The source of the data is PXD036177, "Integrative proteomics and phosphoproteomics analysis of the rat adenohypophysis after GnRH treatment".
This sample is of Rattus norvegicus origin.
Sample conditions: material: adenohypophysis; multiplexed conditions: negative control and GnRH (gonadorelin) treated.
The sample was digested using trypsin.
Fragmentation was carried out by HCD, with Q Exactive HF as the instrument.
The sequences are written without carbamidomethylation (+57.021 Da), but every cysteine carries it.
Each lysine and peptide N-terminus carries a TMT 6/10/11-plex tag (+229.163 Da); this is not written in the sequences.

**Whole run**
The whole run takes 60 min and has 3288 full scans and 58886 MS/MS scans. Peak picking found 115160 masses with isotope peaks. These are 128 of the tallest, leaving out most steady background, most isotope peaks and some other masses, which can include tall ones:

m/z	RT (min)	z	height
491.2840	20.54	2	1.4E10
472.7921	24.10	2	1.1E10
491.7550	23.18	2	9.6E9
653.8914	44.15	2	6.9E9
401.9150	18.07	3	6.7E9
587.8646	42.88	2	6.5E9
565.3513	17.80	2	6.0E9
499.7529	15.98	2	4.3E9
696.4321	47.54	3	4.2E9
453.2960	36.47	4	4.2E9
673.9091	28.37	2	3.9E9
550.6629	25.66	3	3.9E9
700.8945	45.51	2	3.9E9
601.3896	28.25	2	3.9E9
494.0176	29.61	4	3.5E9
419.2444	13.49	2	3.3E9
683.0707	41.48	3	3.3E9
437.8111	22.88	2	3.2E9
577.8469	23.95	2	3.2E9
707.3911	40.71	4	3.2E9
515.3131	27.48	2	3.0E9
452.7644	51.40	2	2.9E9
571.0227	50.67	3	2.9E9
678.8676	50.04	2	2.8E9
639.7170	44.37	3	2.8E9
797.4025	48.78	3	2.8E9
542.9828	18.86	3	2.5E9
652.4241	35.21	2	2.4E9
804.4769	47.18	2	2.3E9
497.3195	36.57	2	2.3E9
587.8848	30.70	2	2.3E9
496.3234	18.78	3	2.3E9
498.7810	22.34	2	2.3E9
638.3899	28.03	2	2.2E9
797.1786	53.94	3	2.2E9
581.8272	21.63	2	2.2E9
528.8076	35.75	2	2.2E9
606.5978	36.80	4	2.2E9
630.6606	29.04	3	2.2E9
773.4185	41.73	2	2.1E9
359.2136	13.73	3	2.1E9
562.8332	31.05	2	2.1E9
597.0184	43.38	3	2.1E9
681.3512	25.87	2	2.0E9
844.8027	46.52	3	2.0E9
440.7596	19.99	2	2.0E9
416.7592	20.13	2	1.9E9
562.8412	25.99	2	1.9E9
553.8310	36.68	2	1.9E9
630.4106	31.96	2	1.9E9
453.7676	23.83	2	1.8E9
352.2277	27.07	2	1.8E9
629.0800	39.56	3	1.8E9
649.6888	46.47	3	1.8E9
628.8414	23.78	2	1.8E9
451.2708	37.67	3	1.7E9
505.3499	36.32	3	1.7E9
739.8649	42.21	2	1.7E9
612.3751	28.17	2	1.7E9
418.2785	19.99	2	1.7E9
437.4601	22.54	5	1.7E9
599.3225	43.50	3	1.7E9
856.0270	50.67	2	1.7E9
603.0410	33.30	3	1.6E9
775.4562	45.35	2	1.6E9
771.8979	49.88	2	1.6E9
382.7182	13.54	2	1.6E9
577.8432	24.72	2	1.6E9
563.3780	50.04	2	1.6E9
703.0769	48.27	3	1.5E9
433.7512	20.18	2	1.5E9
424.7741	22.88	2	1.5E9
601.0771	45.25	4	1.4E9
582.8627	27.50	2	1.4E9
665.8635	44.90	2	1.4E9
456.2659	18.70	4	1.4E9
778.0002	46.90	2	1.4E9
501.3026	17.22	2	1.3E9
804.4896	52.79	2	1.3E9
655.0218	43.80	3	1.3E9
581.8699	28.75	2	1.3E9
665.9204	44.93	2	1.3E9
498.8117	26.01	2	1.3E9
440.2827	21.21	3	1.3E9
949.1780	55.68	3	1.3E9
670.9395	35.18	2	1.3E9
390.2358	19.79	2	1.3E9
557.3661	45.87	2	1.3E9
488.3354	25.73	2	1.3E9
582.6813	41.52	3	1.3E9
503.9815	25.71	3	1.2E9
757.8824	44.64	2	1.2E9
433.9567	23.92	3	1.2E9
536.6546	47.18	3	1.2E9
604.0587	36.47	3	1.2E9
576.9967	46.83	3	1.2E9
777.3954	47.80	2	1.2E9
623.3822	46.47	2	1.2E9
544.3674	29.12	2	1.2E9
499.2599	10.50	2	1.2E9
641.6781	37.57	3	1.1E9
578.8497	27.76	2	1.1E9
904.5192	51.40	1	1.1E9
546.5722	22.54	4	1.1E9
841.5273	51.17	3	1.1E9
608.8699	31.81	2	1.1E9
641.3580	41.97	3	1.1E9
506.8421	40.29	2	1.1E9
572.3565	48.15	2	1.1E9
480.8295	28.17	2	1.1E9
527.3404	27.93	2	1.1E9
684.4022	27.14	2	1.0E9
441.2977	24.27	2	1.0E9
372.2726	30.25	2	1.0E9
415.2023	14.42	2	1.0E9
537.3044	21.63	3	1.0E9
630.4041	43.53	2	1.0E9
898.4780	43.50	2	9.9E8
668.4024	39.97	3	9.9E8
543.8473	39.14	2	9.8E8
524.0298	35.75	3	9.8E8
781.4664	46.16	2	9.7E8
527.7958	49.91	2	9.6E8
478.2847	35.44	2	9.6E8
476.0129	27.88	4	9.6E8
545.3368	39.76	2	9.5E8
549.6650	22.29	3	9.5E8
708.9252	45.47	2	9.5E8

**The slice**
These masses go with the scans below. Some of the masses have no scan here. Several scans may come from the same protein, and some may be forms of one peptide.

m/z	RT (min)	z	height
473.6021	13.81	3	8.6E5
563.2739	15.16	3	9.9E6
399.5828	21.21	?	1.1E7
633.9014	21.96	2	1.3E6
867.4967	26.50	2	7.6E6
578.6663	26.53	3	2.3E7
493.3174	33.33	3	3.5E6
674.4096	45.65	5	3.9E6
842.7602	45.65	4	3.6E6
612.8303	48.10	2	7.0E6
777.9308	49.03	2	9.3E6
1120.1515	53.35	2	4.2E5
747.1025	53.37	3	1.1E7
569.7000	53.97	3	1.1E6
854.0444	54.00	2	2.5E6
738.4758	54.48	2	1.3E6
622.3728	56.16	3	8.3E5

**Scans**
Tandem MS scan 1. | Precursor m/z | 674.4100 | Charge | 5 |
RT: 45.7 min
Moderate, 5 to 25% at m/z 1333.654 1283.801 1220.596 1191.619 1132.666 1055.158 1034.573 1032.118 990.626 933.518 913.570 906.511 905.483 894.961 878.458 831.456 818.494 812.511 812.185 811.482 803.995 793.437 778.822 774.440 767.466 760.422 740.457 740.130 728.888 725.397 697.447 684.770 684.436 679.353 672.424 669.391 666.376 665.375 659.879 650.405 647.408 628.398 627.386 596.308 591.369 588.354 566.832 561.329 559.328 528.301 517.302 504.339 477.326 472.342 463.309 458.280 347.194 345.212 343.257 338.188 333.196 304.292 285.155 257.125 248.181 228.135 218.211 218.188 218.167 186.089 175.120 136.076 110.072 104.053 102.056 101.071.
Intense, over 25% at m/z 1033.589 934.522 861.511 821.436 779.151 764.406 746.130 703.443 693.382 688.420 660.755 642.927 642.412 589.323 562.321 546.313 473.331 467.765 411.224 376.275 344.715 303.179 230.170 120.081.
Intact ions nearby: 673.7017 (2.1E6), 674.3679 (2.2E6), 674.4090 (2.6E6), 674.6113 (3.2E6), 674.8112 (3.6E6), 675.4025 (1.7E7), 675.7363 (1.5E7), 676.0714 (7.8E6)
Plausible peptides:
1) TQSFQLVVQGAPELKPNEIKPK (0.99)
Assigned peaks: Q immonium = 101.071 | E immonium = 102.056 | F immonium = 120.081 | cleaved tag = 230.170 | int(QGA) = 257.125 | int(VQG) = 285.155 | y1 = 376.275 | int(APEL) = 411.224 | y4(2+) = 472.342 | y2 = 473.331 | b3-H2O = 528.301 | b3 = 546.313 | y10(3+) = 628.398 | y7(2+) = 642.412 | y11(3+) = 660.755 | y12(3+) = 684.436 | y12(3+) isotope = 684.770 | b4 = 693.382 | int(PELK) = 697.447 | y13(3+) = 703.443 | y14(3+) = 746.130 | y15(3+) = 779.151 | y16(3+) = 812.185 | y8-NH3(2+) = 812.511 | b5 = 821.436 | b6 = 934.522 | y11(2+) = 990.626 | b7 = 1033.589 | b8 = 1132.666 | y7 = 1283.801

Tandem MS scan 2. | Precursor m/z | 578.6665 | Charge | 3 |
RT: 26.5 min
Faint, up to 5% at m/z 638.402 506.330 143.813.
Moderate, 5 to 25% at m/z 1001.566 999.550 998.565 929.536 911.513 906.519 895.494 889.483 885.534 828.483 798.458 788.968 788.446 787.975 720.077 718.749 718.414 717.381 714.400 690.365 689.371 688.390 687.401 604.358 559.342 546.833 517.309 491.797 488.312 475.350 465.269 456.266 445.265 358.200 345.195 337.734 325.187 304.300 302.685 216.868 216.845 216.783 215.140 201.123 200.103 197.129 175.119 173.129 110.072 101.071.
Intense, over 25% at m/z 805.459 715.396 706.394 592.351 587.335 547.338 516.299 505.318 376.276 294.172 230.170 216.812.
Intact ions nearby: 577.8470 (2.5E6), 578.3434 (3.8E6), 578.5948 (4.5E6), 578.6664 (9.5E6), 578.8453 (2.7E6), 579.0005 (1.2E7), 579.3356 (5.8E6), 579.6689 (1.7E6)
Plausible peptides:
1) GTGAAQLTVNSEK (0.99)
Assigned peaks: Q immonium = 101.071 | int(TV-CO) = 173.129 | int(LT-H2O) = 197.129 | int(AQ) = 200.103 | int(TV) = 201.123 | int(LT) = 215.140 | cleaved tag = 230.170 | y1 = 376.276 | b3 = 445.265 | y2 = 505.318 | b4 = 516.299 | a5 = 559.342 | b5 = 587.335 | y3 = 592.351 | a6 = 687.401 | y4-H2O = 688.390 | y4-NH3 = 689.371 | y4 = 706.394 | b6 = 715.396 | y5 = 805.459 | b7 = 828.483 | y6-NH3 = 889.483 | y6 = 906.519 | b8-H2O = 911.513

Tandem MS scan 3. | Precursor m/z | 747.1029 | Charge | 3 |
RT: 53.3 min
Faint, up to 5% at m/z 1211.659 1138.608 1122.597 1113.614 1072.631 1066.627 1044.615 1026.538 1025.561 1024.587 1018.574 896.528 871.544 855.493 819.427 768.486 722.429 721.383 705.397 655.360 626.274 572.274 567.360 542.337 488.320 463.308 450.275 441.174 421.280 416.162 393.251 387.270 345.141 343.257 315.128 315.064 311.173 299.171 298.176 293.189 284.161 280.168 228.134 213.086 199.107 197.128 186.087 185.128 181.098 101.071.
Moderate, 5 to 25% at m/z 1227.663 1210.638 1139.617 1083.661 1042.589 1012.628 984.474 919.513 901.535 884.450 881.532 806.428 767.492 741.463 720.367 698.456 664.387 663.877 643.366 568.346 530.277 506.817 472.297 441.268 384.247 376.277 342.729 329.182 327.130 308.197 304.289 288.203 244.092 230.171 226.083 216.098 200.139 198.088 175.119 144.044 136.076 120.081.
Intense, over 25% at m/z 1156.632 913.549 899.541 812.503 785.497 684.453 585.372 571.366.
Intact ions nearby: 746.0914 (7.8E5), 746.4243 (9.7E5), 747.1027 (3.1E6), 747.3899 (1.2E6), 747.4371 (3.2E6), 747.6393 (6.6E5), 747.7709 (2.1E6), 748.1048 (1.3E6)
Plausible peptides:
1) LEVLTNLANETNIPTVLR (0.99)
Assigned peaks: y1 = 175.119 | int(PT-H2O) = 181.098 | int(LA) = 185.128 | int(AN) = 186.087 | int(TN-H2O) = 198.088 | int(PT) = 199.107 | int(NL-CO) = 200.139 | int(TN) = 216.098 | int(NE-H2O) = 226.083 | int(NL) = 228.134 | cleaved tag = 230.171 | int(NE) = 244.092 | int(PTV-H2O) = 280.168 | y2 = 288.203 | y5(2+) = 293.189 | int(PTV) = 298.176 | int(NLA) = 299.171 | int(LTN-H2O) = 311.173 | int(ANE) = 315.128 | int(NET-H2O) = 327.130 | int(LTN) = 329.182 | b1 = 343.257 | int(NET) = 345.141 | y3 = 387.270 | b2 = 472.297 | y4 = 488.320 | y5-H2O = 567.360 | y5-NH3 = 568.346 | b3 = 571.366 | y5 = 585.372 | b4 = 684.453 | y6 = 698.456 | b5-H2O = 767.492 | b5 = 785.497 | y7 = 812.503 | a6 = 871.544 | b6-H2O = 881.532 | y8-NH3 = 896.528 | b6 = 899.541 | y8 = 913.549 | b7 = 1012.628 | y9-H2O = 1024.587 | y9-NH3 = 1025.561 | y9 = 1042.589 | b8-NH3 = 1066.627 | b8 = 1083.661 | y10-NH3 = 1139.617 | y10 = 1156.632 | y11-NH3 = 1210.638 | y11 = 1227.663

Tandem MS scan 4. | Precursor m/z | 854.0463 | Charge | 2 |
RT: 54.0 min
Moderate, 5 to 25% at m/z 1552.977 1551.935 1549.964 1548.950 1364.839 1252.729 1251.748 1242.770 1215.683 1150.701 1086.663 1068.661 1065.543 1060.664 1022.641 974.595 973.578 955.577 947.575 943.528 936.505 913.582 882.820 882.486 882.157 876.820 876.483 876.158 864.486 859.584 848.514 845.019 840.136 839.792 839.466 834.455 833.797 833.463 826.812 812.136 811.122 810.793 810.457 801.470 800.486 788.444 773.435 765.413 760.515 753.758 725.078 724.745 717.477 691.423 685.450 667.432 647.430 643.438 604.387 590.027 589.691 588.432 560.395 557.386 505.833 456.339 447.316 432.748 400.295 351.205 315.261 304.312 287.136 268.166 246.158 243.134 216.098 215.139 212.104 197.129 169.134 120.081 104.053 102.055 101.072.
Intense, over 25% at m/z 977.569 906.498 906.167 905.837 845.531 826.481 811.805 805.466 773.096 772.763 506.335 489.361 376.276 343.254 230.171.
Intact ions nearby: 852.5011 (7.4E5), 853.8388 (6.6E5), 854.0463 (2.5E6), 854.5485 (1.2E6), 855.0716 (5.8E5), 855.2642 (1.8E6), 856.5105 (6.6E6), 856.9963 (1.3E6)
Plausible peptides:
1) LLTQYVLSLAK (0.99)
Assigned peaks: Q immonium = 101.072 | cleaved tag = 230.171 | a1 = 315.261 | b1 = 343.254 | y1 = 376.276 | y2 = 447.316 | b2 = 456.339 | b3 = 557.386 | y3 = 560.395 | y4 = 647.430 | b4-H2O = 667.432 | b4 = 685.450 | y5 = 760.515 | precursor-NH3(2+) = 845.531 | b5 = 848.514 | y6 = 859.584 | b6 = 947.575 | y7 = 1022.641 | b7 = 1060.664 | y8 = 1150.701 | b9-H2O = 1242.770 | y9 = 1251.748 | y10 = 1364.839

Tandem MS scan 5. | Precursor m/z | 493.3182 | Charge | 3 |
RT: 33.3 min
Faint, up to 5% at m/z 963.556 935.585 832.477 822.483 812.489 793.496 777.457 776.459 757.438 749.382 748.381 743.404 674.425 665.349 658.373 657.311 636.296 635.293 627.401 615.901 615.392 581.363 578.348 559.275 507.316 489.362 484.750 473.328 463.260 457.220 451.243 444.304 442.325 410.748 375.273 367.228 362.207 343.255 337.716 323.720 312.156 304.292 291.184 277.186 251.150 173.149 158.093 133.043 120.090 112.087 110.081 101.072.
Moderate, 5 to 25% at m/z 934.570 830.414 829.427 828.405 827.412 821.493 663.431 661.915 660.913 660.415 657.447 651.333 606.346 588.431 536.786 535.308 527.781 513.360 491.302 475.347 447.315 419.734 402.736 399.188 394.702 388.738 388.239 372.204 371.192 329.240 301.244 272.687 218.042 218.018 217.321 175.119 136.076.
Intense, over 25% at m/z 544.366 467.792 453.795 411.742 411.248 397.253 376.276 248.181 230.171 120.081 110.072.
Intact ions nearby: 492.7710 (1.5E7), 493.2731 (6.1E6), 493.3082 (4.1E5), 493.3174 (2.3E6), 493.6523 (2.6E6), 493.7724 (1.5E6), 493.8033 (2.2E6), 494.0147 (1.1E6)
Plausible peptides:
1) NLLAHRPAK (0.30)
Assigned peaks: H immonium = 110.072 | R-NH3 immonium = 112.087 | cleaved tag = 230.171 | y3(2+) = 272.687 | y1 = 376.276 | y2 = 447.315 | b6(2+) = 467.792 | b7-H2O(2+) = 507.316 | y3 = 544.366
Probably mixed in: GTFAHLSELHCDK (4+, m/z 494.01): b2 = 388.239 | y2 = 491.302 | b3 = 535.308 | b4 = 606.346 | y3 = 651.333 | b5 = 743.404

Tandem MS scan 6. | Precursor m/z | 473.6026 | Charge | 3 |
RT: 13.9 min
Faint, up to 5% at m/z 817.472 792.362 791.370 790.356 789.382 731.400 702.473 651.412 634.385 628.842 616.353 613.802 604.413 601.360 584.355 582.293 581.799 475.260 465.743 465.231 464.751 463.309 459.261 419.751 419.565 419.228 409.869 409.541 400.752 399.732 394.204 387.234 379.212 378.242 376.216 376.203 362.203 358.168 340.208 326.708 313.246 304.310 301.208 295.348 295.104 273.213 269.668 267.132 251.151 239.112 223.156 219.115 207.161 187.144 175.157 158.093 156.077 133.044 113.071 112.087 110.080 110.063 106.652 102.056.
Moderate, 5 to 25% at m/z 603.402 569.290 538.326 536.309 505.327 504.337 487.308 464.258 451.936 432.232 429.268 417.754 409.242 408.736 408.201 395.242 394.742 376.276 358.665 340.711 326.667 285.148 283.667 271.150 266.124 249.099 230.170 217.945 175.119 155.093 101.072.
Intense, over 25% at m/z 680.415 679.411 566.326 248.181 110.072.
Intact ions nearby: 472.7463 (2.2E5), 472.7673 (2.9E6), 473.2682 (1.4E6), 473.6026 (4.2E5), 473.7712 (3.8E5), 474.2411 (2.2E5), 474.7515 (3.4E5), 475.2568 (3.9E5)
Plausible peptides:
1) SDHM[+15.9949]VVQK picked at isotope +1 (0.99)
Assigned peaks: Q immonium = 101.072 | H immonium = 110.072 | cleaved tag = 230.170 | b3(2+) = 285.148 | b4(2+) = 358.665 | y1 = 376.276 | b5(2+) = 408.201 | b2 = 432.232 | precursor-CH4SO(3+) = 451.936 | y2-NH3 = 487.308 | y2 = 504.337 | b3 = 569.290 | y3 = 603.402 | y4 = 702.473

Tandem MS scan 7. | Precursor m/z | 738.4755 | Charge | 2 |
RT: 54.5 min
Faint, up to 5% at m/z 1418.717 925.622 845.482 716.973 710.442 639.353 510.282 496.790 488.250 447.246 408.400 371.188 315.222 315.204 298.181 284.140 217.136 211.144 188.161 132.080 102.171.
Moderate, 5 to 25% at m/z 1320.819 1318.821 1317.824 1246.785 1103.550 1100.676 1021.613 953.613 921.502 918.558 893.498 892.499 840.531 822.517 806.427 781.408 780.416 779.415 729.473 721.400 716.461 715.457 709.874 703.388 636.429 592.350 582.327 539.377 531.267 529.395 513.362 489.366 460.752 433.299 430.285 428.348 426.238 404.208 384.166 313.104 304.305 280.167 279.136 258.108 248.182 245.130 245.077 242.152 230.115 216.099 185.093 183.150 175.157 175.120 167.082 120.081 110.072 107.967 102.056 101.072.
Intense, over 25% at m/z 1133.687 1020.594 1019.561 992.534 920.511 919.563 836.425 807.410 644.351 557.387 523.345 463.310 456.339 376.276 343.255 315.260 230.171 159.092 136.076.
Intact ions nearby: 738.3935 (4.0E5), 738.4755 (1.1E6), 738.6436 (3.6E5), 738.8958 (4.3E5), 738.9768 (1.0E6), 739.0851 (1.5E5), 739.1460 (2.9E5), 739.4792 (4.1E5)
Plausible peptides:
1) ILTPWLFK (0.99)
Assigned peaks: F immonium = 120.081 | W immonium = 159.092 | cleaved tag = 230.171 | a1 = 315.260 | b1 = 343.255 | y1 = 376.276 | a2 = 428.348 | b2 = 456.339 | y2 = 523.345 | a3 = 529.395 | b3-H2O = 539.377 | b3 = 557.387 | y3 = 636.429 | precursor-H2O(2+) = 729.473 | y4 = 822.517 | b5 = 840.531 | y5 = 919.563 | b6 = 953.613 | b7 = 1100.676 | y7 = 1133.687

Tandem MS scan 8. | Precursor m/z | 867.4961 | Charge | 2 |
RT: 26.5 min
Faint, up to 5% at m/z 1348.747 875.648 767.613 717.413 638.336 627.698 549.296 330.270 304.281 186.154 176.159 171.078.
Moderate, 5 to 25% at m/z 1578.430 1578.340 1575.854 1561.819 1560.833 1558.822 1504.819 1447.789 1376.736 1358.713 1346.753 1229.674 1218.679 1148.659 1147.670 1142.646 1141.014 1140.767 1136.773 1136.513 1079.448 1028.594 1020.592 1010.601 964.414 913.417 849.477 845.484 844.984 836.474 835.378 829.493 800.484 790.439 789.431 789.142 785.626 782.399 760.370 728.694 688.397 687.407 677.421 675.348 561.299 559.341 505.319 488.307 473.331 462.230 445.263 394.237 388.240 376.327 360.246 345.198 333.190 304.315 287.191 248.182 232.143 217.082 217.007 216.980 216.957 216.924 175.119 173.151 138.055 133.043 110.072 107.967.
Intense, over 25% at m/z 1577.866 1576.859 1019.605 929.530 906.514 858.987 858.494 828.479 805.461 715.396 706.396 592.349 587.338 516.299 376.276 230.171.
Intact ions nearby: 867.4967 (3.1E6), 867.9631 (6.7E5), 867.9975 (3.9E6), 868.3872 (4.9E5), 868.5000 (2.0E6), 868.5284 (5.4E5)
The same neutral mass as scan 2, in a different charge state and at about the same time. Shared peaks include scan 2's b6, b7, y1, y2, y3, y4, y5 and y6.
Plausible peptides:
1) GTGAAQLTVNSEK (0.99)
Assigned peaks: int(SE) = 217.082 | cleaved tag = 230.171 | b1 = 287.191 | a2 = 360.246 | y1 = 376.276 | b2 = 388.240 | b3 = 445.263 | a4 = 488.307 | y2 = 505.319 | b4 = 516.299 | a5 = 559.341 | b5 = 587.338 | y3 = 592.349 | y4 = 706.396 | b6 = 715.396 | a7 = 800.484 | y5 = 805.461 | b7 = 828.479 | precursor-H2O(2+) = 858.494 | precursor-NH3(2+) = 858.987 | y6 = 906.514 | b8 = 929.530 | y7 = 1019.605 | b9 = 1028.594 | b10 = 1142.646 | y8 = 1147.670 | y9 = 1218.679 | b11 = 1229.674 | y11 = 1346.753 | b12 = 1358.713 | y12 = 1447.789

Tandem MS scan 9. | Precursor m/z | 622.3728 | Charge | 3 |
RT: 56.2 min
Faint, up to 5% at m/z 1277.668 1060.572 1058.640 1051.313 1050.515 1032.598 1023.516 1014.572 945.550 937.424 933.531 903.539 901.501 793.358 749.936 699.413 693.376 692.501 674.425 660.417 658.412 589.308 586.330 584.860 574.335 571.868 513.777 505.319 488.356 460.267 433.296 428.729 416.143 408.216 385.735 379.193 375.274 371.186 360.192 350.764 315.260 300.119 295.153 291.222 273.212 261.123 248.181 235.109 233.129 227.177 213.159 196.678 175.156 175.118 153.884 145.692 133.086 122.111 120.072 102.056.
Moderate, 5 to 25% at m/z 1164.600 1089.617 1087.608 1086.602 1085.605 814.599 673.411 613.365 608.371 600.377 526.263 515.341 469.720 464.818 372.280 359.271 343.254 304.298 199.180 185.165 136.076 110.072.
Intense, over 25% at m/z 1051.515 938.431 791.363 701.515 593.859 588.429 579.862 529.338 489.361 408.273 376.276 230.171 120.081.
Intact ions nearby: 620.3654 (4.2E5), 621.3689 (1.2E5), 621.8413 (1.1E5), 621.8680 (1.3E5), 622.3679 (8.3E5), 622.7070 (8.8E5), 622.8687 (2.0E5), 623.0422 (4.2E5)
Plausible peptides:
1) TEESDFLLLVLK (0.99)
Assigned peaks: E immonium = 102.056 | F immonium = 120.081 | int(LV-CO) = 185.165 | int(LL-CO) = 199.180 | int(LV) = 213.159 | int(LL) = 227.177 | cleaved tag = 230.171 | y1 = 376.276 | y2 = 489.361 | y3 = 588.429 | b3 = 589.308 | y4 = 701.515 | b5 = 791.363 | y5 = 814.599 | b6 = 938.431 | a7 = 1023.516 | b7 = 1051.515 | b8 = 1164.600

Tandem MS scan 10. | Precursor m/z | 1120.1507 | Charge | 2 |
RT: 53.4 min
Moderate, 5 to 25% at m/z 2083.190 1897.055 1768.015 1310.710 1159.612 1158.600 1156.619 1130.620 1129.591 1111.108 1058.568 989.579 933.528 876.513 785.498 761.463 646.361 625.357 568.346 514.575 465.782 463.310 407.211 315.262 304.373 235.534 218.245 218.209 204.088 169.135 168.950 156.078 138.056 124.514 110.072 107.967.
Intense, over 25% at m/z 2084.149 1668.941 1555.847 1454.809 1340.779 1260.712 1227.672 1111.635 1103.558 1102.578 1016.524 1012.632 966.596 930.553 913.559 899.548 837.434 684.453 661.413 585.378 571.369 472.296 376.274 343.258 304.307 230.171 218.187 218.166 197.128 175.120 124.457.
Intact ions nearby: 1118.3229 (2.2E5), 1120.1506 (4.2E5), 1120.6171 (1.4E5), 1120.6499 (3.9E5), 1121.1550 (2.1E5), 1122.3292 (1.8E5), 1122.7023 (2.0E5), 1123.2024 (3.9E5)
The same neutral mass as scan 3, in a different charge state and at about the same time. The peaks in common include scan 3's b5, b6, b7, y1, y5, y8, y10 and y11.
Plausible peptides:
1) LEVLTNLANETNIPTVLR (0.99)
Assigned peaks: y1 = 175.120 | cleaved tag = 230.171 | a1 = 315.262 | b1 = 343.258 | b2 = 472.296 | y5-NH3 = 568.346 | b3 = 571.369 | y5 = 585.378 | b4 = 684.453 | b5 = 785.498 | b6 = 899.548 | y8 = 913.559 | b7 = 1012.632 | precursor-NH3(2+) = 1111.635 | y10 = 1156.619 | y11 = 1227.672 | y12 = 1340.779 | y13 = 1454.809 | y14 = 1555.847 | y15 = 1668.941 | y16 = 1768.015 | y17 = 1897.055

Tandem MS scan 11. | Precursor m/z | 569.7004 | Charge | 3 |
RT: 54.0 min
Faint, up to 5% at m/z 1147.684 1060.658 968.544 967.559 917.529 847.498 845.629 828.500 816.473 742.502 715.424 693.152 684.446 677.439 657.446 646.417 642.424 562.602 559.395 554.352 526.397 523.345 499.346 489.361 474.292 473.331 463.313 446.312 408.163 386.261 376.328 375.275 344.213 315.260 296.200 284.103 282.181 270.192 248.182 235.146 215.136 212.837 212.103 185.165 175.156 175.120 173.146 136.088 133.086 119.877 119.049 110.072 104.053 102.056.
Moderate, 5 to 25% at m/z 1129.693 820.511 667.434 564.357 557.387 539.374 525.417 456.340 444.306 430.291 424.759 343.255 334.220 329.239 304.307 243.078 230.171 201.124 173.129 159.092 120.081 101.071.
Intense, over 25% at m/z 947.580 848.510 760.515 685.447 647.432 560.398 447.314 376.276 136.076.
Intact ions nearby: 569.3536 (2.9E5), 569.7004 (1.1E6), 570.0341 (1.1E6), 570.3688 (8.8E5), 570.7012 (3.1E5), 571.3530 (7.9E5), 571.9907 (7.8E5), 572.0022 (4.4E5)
The same neutral mass as scan 4, in a different charge state and at about the same time. The peaks in common include that scan's b5, b6, b7, y1, y2, y3, y4 and y5.
Plausible peptides:
1) LLTQYVLSLAK (0.99)
Assigned peaks: Q immonium = 101.071 | Y immonium = 136.076 | int(LS-CO) = 173.129 | int(LS) = 201.124 | cleaved tag = 230.171 | a1 = 315.260 | b1 = 343.255 | y1 = 376.276 | y6(2+) = 430.291 | y2 = 447.314 | b2 = 456.340 | b3-H2O = 539.374 | b3 = 557.387 | y3 = 560.398 | y4 = 647.432 | b4-H2O = 667.434 | b4 = 685.447 | y5-H2O = 742.502 | y5 = 760.515 | a5 = 820.511 | b5 = 848.510 | b6 = 947.580 | b7 = 1060.658 | b8-H2O = 1129.693

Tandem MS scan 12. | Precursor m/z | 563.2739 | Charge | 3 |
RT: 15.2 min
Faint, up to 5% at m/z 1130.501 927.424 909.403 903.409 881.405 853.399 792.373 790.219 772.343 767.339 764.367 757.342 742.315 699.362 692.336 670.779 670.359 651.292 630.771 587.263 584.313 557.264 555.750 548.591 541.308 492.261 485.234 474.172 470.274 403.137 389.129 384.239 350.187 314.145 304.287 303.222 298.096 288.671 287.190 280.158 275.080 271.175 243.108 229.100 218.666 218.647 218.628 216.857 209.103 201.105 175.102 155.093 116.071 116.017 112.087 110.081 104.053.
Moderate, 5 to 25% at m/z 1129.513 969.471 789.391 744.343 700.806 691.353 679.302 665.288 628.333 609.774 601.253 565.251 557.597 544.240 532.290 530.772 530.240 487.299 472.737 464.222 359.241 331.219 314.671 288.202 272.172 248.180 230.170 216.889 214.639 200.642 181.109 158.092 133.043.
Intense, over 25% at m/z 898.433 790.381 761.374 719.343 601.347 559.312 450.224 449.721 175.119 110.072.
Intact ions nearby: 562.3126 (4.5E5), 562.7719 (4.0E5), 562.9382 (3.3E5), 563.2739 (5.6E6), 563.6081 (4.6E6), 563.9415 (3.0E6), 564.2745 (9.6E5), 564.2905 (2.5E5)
Plausible peptides:
1) TPMCAHCNQAIR (0.99)
Assigned peaks: M immonium = 104.053 | H immonium = 110.072 | R-NH3 immonium = 112.087 | C(cam) immonium = 133.043 | y1-NH3 = 158.092 | y1 = 175.119 | int(AH-CO) = 181.109 | int(PM-CO) = 201.105 | int(AH) = 209.103 | int(PM) = 229.100 | cleaved tag = 230.170 | int(NQ) = 243.108 | y2-NH3 = 271.175 | int(CN) = 275.080 | y2 = 288.202 | int(HC) = 298.096 | a1 = 303.222 | int(NQA) = 314.145 | b1 = 331.219 | y3 = 359.241 | int(PMC) = 389.129 | int(CNQ) = 403.137 | y7(2+) = 449.721 | y7(2+) isotope = 450.224 | b6(2+) = 464.222 | y4-NH3 = 470.274 | y8(2+) = 485.234 | y4 = 487.299 | b3-H2O = 541.308 | b7(2+) = 544.240 | precursor-H2O(3+) = 557.264 | precursor-NH3(3+) = 557.597 | b3 = 559.312 | y9(2+) = 565.251 | y5-NH3 = 584.313 | b8(2+) = 601.253 | y5 = 601.347 | y10(2+) = 630.771 | b9(2+) = 665.288 | y11-NH3(2+) = 670.779 | y11(2+) = 679.302 | b10(2+) = 700.806 | b4 = 719.343 | y6-NH3 = 744.343 | b11(2+) = 757.342 | y6 = 761.374 | b5 = 790.381 | y7-NH3 = 881.405 | y7 = 898.433 | y8 = 969.471 | y9 = 1129.513

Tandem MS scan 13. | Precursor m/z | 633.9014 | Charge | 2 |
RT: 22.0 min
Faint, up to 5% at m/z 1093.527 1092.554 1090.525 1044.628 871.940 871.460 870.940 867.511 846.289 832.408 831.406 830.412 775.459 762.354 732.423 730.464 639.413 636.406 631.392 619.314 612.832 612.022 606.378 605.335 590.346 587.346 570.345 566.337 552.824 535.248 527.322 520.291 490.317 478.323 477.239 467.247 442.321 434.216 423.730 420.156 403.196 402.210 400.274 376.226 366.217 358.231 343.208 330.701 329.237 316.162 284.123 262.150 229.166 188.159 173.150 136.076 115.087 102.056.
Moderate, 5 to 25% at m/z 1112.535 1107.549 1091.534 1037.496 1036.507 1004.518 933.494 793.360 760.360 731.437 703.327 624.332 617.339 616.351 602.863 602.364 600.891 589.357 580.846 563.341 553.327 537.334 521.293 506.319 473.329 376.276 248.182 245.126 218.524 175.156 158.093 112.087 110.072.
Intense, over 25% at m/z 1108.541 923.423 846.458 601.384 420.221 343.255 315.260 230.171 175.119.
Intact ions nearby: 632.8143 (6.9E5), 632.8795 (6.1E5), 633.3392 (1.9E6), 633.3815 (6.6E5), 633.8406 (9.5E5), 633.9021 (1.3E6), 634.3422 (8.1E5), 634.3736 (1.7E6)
Plausible peptides:
1) GLHVGTPK (0.85)
2) LGHVGTPK (0.05)
Assigned peaks under the best match: H immonium = 110.072 | cleaved tag = 230.171 | y1 = 376.276 | b2 = 400.274 | y2 = 473.329 | b3 = 537.334 | y4 = 631.392 | b4 = 636.406 | y5 = 730.464
Probably mixed in: IYGPADSASR (2+, m/z 633.34): y1 = 175.119 | y2 = 262.150 | y4 = 420.221 | b2 = 506.319 | y5 = 535.248 | b3 = 563.341 | y8 = 760.360 | b6 = 846.458 | y9 = 923.423 | b8 = 1004.518

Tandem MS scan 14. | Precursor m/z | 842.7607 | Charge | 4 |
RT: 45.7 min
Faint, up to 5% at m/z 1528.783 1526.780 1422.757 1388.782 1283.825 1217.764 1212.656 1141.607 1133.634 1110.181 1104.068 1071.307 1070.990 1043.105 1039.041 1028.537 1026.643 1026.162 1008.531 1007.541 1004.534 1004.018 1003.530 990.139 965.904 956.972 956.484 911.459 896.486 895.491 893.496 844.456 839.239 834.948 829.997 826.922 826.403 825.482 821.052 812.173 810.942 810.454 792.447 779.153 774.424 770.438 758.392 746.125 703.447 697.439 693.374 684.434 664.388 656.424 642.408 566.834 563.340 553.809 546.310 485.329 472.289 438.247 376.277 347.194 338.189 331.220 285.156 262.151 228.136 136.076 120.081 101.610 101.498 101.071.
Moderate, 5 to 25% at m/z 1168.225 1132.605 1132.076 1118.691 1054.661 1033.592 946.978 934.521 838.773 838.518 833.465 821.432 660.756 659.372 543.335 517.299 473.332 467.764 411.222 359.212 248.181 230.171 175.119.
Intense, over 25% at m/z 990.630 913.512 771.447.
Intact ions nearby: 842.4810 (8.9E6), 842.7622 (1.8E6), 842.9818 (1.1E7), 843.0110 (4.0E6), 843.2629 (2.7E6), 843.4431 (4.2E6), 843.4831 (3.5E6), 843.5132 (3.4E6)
The same neutral mass as scan 1, at another charge and at about the same time. Shared peaks include that scan's y7(2+), y11(2+), y11(3+), y12(3+), y13(3+), y14(3+), y15(3+) and y16(3+).
Plausible peptides:
1) TQSFQLVVQGAPELKPNEIKPK (0.99)
Assigned peaks: Q immonium = 101.071 | F immonium = 120.081 | cleaved tag = 230.171 | int(VQG) = 285.156 | b1 = 331.220 | y1 = 376.277 | y2 = 473.332 | b3 = 546.310 | y7(2+) = 642.408 | y11(3+) = 660.756 | y12(3+) = 684.434 | b4 = 693.374 | y13(3+) = 703.447 | y14(3+) = 746.125 | y15(3+) = 779.153 | y16(3+) = 812.173 | b5 = 821.432 | b6 = 934.521 | b20(3+) = 965.904 | y11(2+) = 990.630 | y12(2+) = 1026.162 | b7 = 1033.592 | b15(2+) = 1043.105 | y13(2+) = 1054.661 | y14-NH3(2+) = 1110.181 | y14(2+) = 1118.691 | y15(2+) = 1168.225 | y16(2+) = 1217.764 | y7 = 1283.825 | b11 = 1388.782

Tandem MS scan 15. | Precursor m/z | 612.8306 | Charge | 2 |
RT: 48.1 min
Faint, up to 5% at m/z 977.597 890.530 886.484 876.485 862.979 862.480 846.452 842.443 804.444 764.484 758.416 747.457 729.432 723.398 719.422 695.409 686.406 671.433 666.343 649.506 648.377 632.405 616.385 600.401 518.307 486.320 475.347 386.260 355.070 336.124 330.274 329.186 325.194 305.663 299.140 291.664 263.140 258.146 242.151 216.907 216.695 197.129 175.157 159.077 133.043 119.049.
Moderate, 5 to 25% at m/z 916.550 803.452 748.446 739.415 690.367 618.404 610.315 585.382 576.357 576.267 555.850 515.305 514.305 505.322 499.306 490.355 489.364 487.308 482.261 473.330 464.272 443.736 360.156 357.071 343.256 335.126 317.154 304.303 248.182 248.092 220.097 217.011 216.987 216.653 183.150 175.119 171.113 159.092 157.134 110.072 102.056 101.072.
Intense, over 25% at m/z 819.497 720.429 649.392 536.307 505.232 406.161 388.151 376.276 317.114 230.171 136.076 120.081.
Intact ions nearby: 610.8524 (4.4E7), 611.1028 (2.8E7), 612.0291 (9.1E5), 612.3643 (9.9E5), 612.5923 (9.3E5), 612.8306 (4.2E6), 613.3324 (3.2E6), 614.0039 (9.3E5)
Plausible peptides: unknown

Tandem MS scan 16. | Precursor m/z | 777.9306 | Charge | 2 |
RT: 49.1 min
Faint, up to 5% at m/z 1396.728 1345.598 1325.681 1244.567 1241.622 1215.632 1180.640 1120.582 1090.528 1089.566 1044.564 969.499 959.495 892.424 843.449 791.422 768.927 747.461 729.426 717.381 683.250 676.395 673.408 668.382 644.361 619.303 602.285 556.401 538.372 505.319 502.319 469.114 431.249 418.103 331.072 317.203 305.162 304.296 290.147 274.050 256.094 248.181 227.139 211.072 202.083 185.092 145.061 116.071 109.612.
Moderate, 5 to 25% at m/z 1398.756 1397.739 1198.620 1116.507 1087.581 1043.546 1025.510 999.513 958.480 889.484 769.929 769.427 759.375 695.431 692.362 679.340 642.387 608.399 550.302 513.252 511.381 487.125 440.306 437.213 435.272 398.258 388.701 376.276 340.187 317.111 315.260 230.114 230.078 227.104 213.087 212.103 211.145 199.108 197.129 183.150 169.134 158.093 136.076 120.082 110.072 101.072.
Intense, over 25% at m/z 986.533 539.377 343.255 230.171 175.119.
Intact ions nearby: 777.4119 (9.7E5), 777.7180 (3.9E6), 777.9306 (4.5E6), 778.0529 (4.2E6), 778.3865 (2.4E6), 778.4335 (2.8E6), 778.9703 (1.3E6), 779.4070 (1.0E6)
Plausible peptides:
1) SNVNFVTEIFR (0.90)
Assigned peaks: F immonium = 120.082 | y1-NH3 = 158.093 | y1 = 175.119 | cleaved tag = 230.171 | y2-NH3 = 305.162 | b1 = 317.203 | b2 = 431.249 | y3 = 435.272 | a3 = 502.319 | b4 = 644.361 | precursor-H2O(2+) = 768.927 | precursor-NH3(2+) = 769.427 | precursor-NH3(2+) isotope = 769.929 | b5 = 791.422 | b8 = 1120.582

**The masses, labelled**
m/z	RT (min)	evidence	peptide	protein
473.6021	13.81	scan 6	SDHM[+15.9949]VVQK picked at isotope +1	Ap3b2
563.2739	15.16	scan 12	TPMCAHCNQAIR	Pdlim5
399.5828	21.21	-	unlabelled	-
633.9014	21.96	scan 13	GLHVGTPK	Ap3b2
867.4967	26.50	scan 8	GTGAAQLTVNSEK	Ap3b2
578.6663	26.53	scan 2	GTGAAQLTVNSEK	Ap3b2
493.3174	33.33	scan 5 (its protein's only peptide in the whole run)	NLLAHRPAK (only a guess)	Apc2, if the peptide is right (rests on one peptide)
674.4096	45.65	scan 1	TQSFQLVVQGAPELKPNEIKPK	Bcam
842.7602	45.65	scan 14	TQSFQLVVQGAPELKPNEIKPK	Bcam
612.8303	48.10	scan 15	unlabelled	-
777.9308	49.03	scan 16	SNVNFVTEIFR	Ralgapa1
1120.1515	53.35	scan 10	LEVLTNLANETNIPTVLR	Ap3b2
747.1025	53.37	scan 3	LEVLTNLANETNIPTVLR	Ap3b2
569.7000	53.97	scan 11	LLTQYVLSLAK	Ap3b2
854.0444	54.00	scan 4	LLTQYVLSLAK	Ap3b2
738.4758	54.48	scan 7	ILTPWLFK	Ralgapa1
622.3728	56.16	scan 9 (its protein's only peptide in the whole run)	TEESDFLLLVLK	Dhx57 (rests on one peptide)

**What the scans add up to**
- Scans 2, 3, 4, 6, 8, 10, 11 and 13: 5 peptides of AP-3 complex subunit beta (Ap3b2, A0ABK0LE23). These scans cover residues 438-455, 601-611, 948-955, 1050-1057 and 1096-1108 of its 1125 residues.
- Scans 7 and 16: 2 peptides of Ral GTPase-activating protein subunit alpha-1 (Ralgapa1, O55007). These scans cover residues 406-416 and 1125-1132 of its 2035 residues.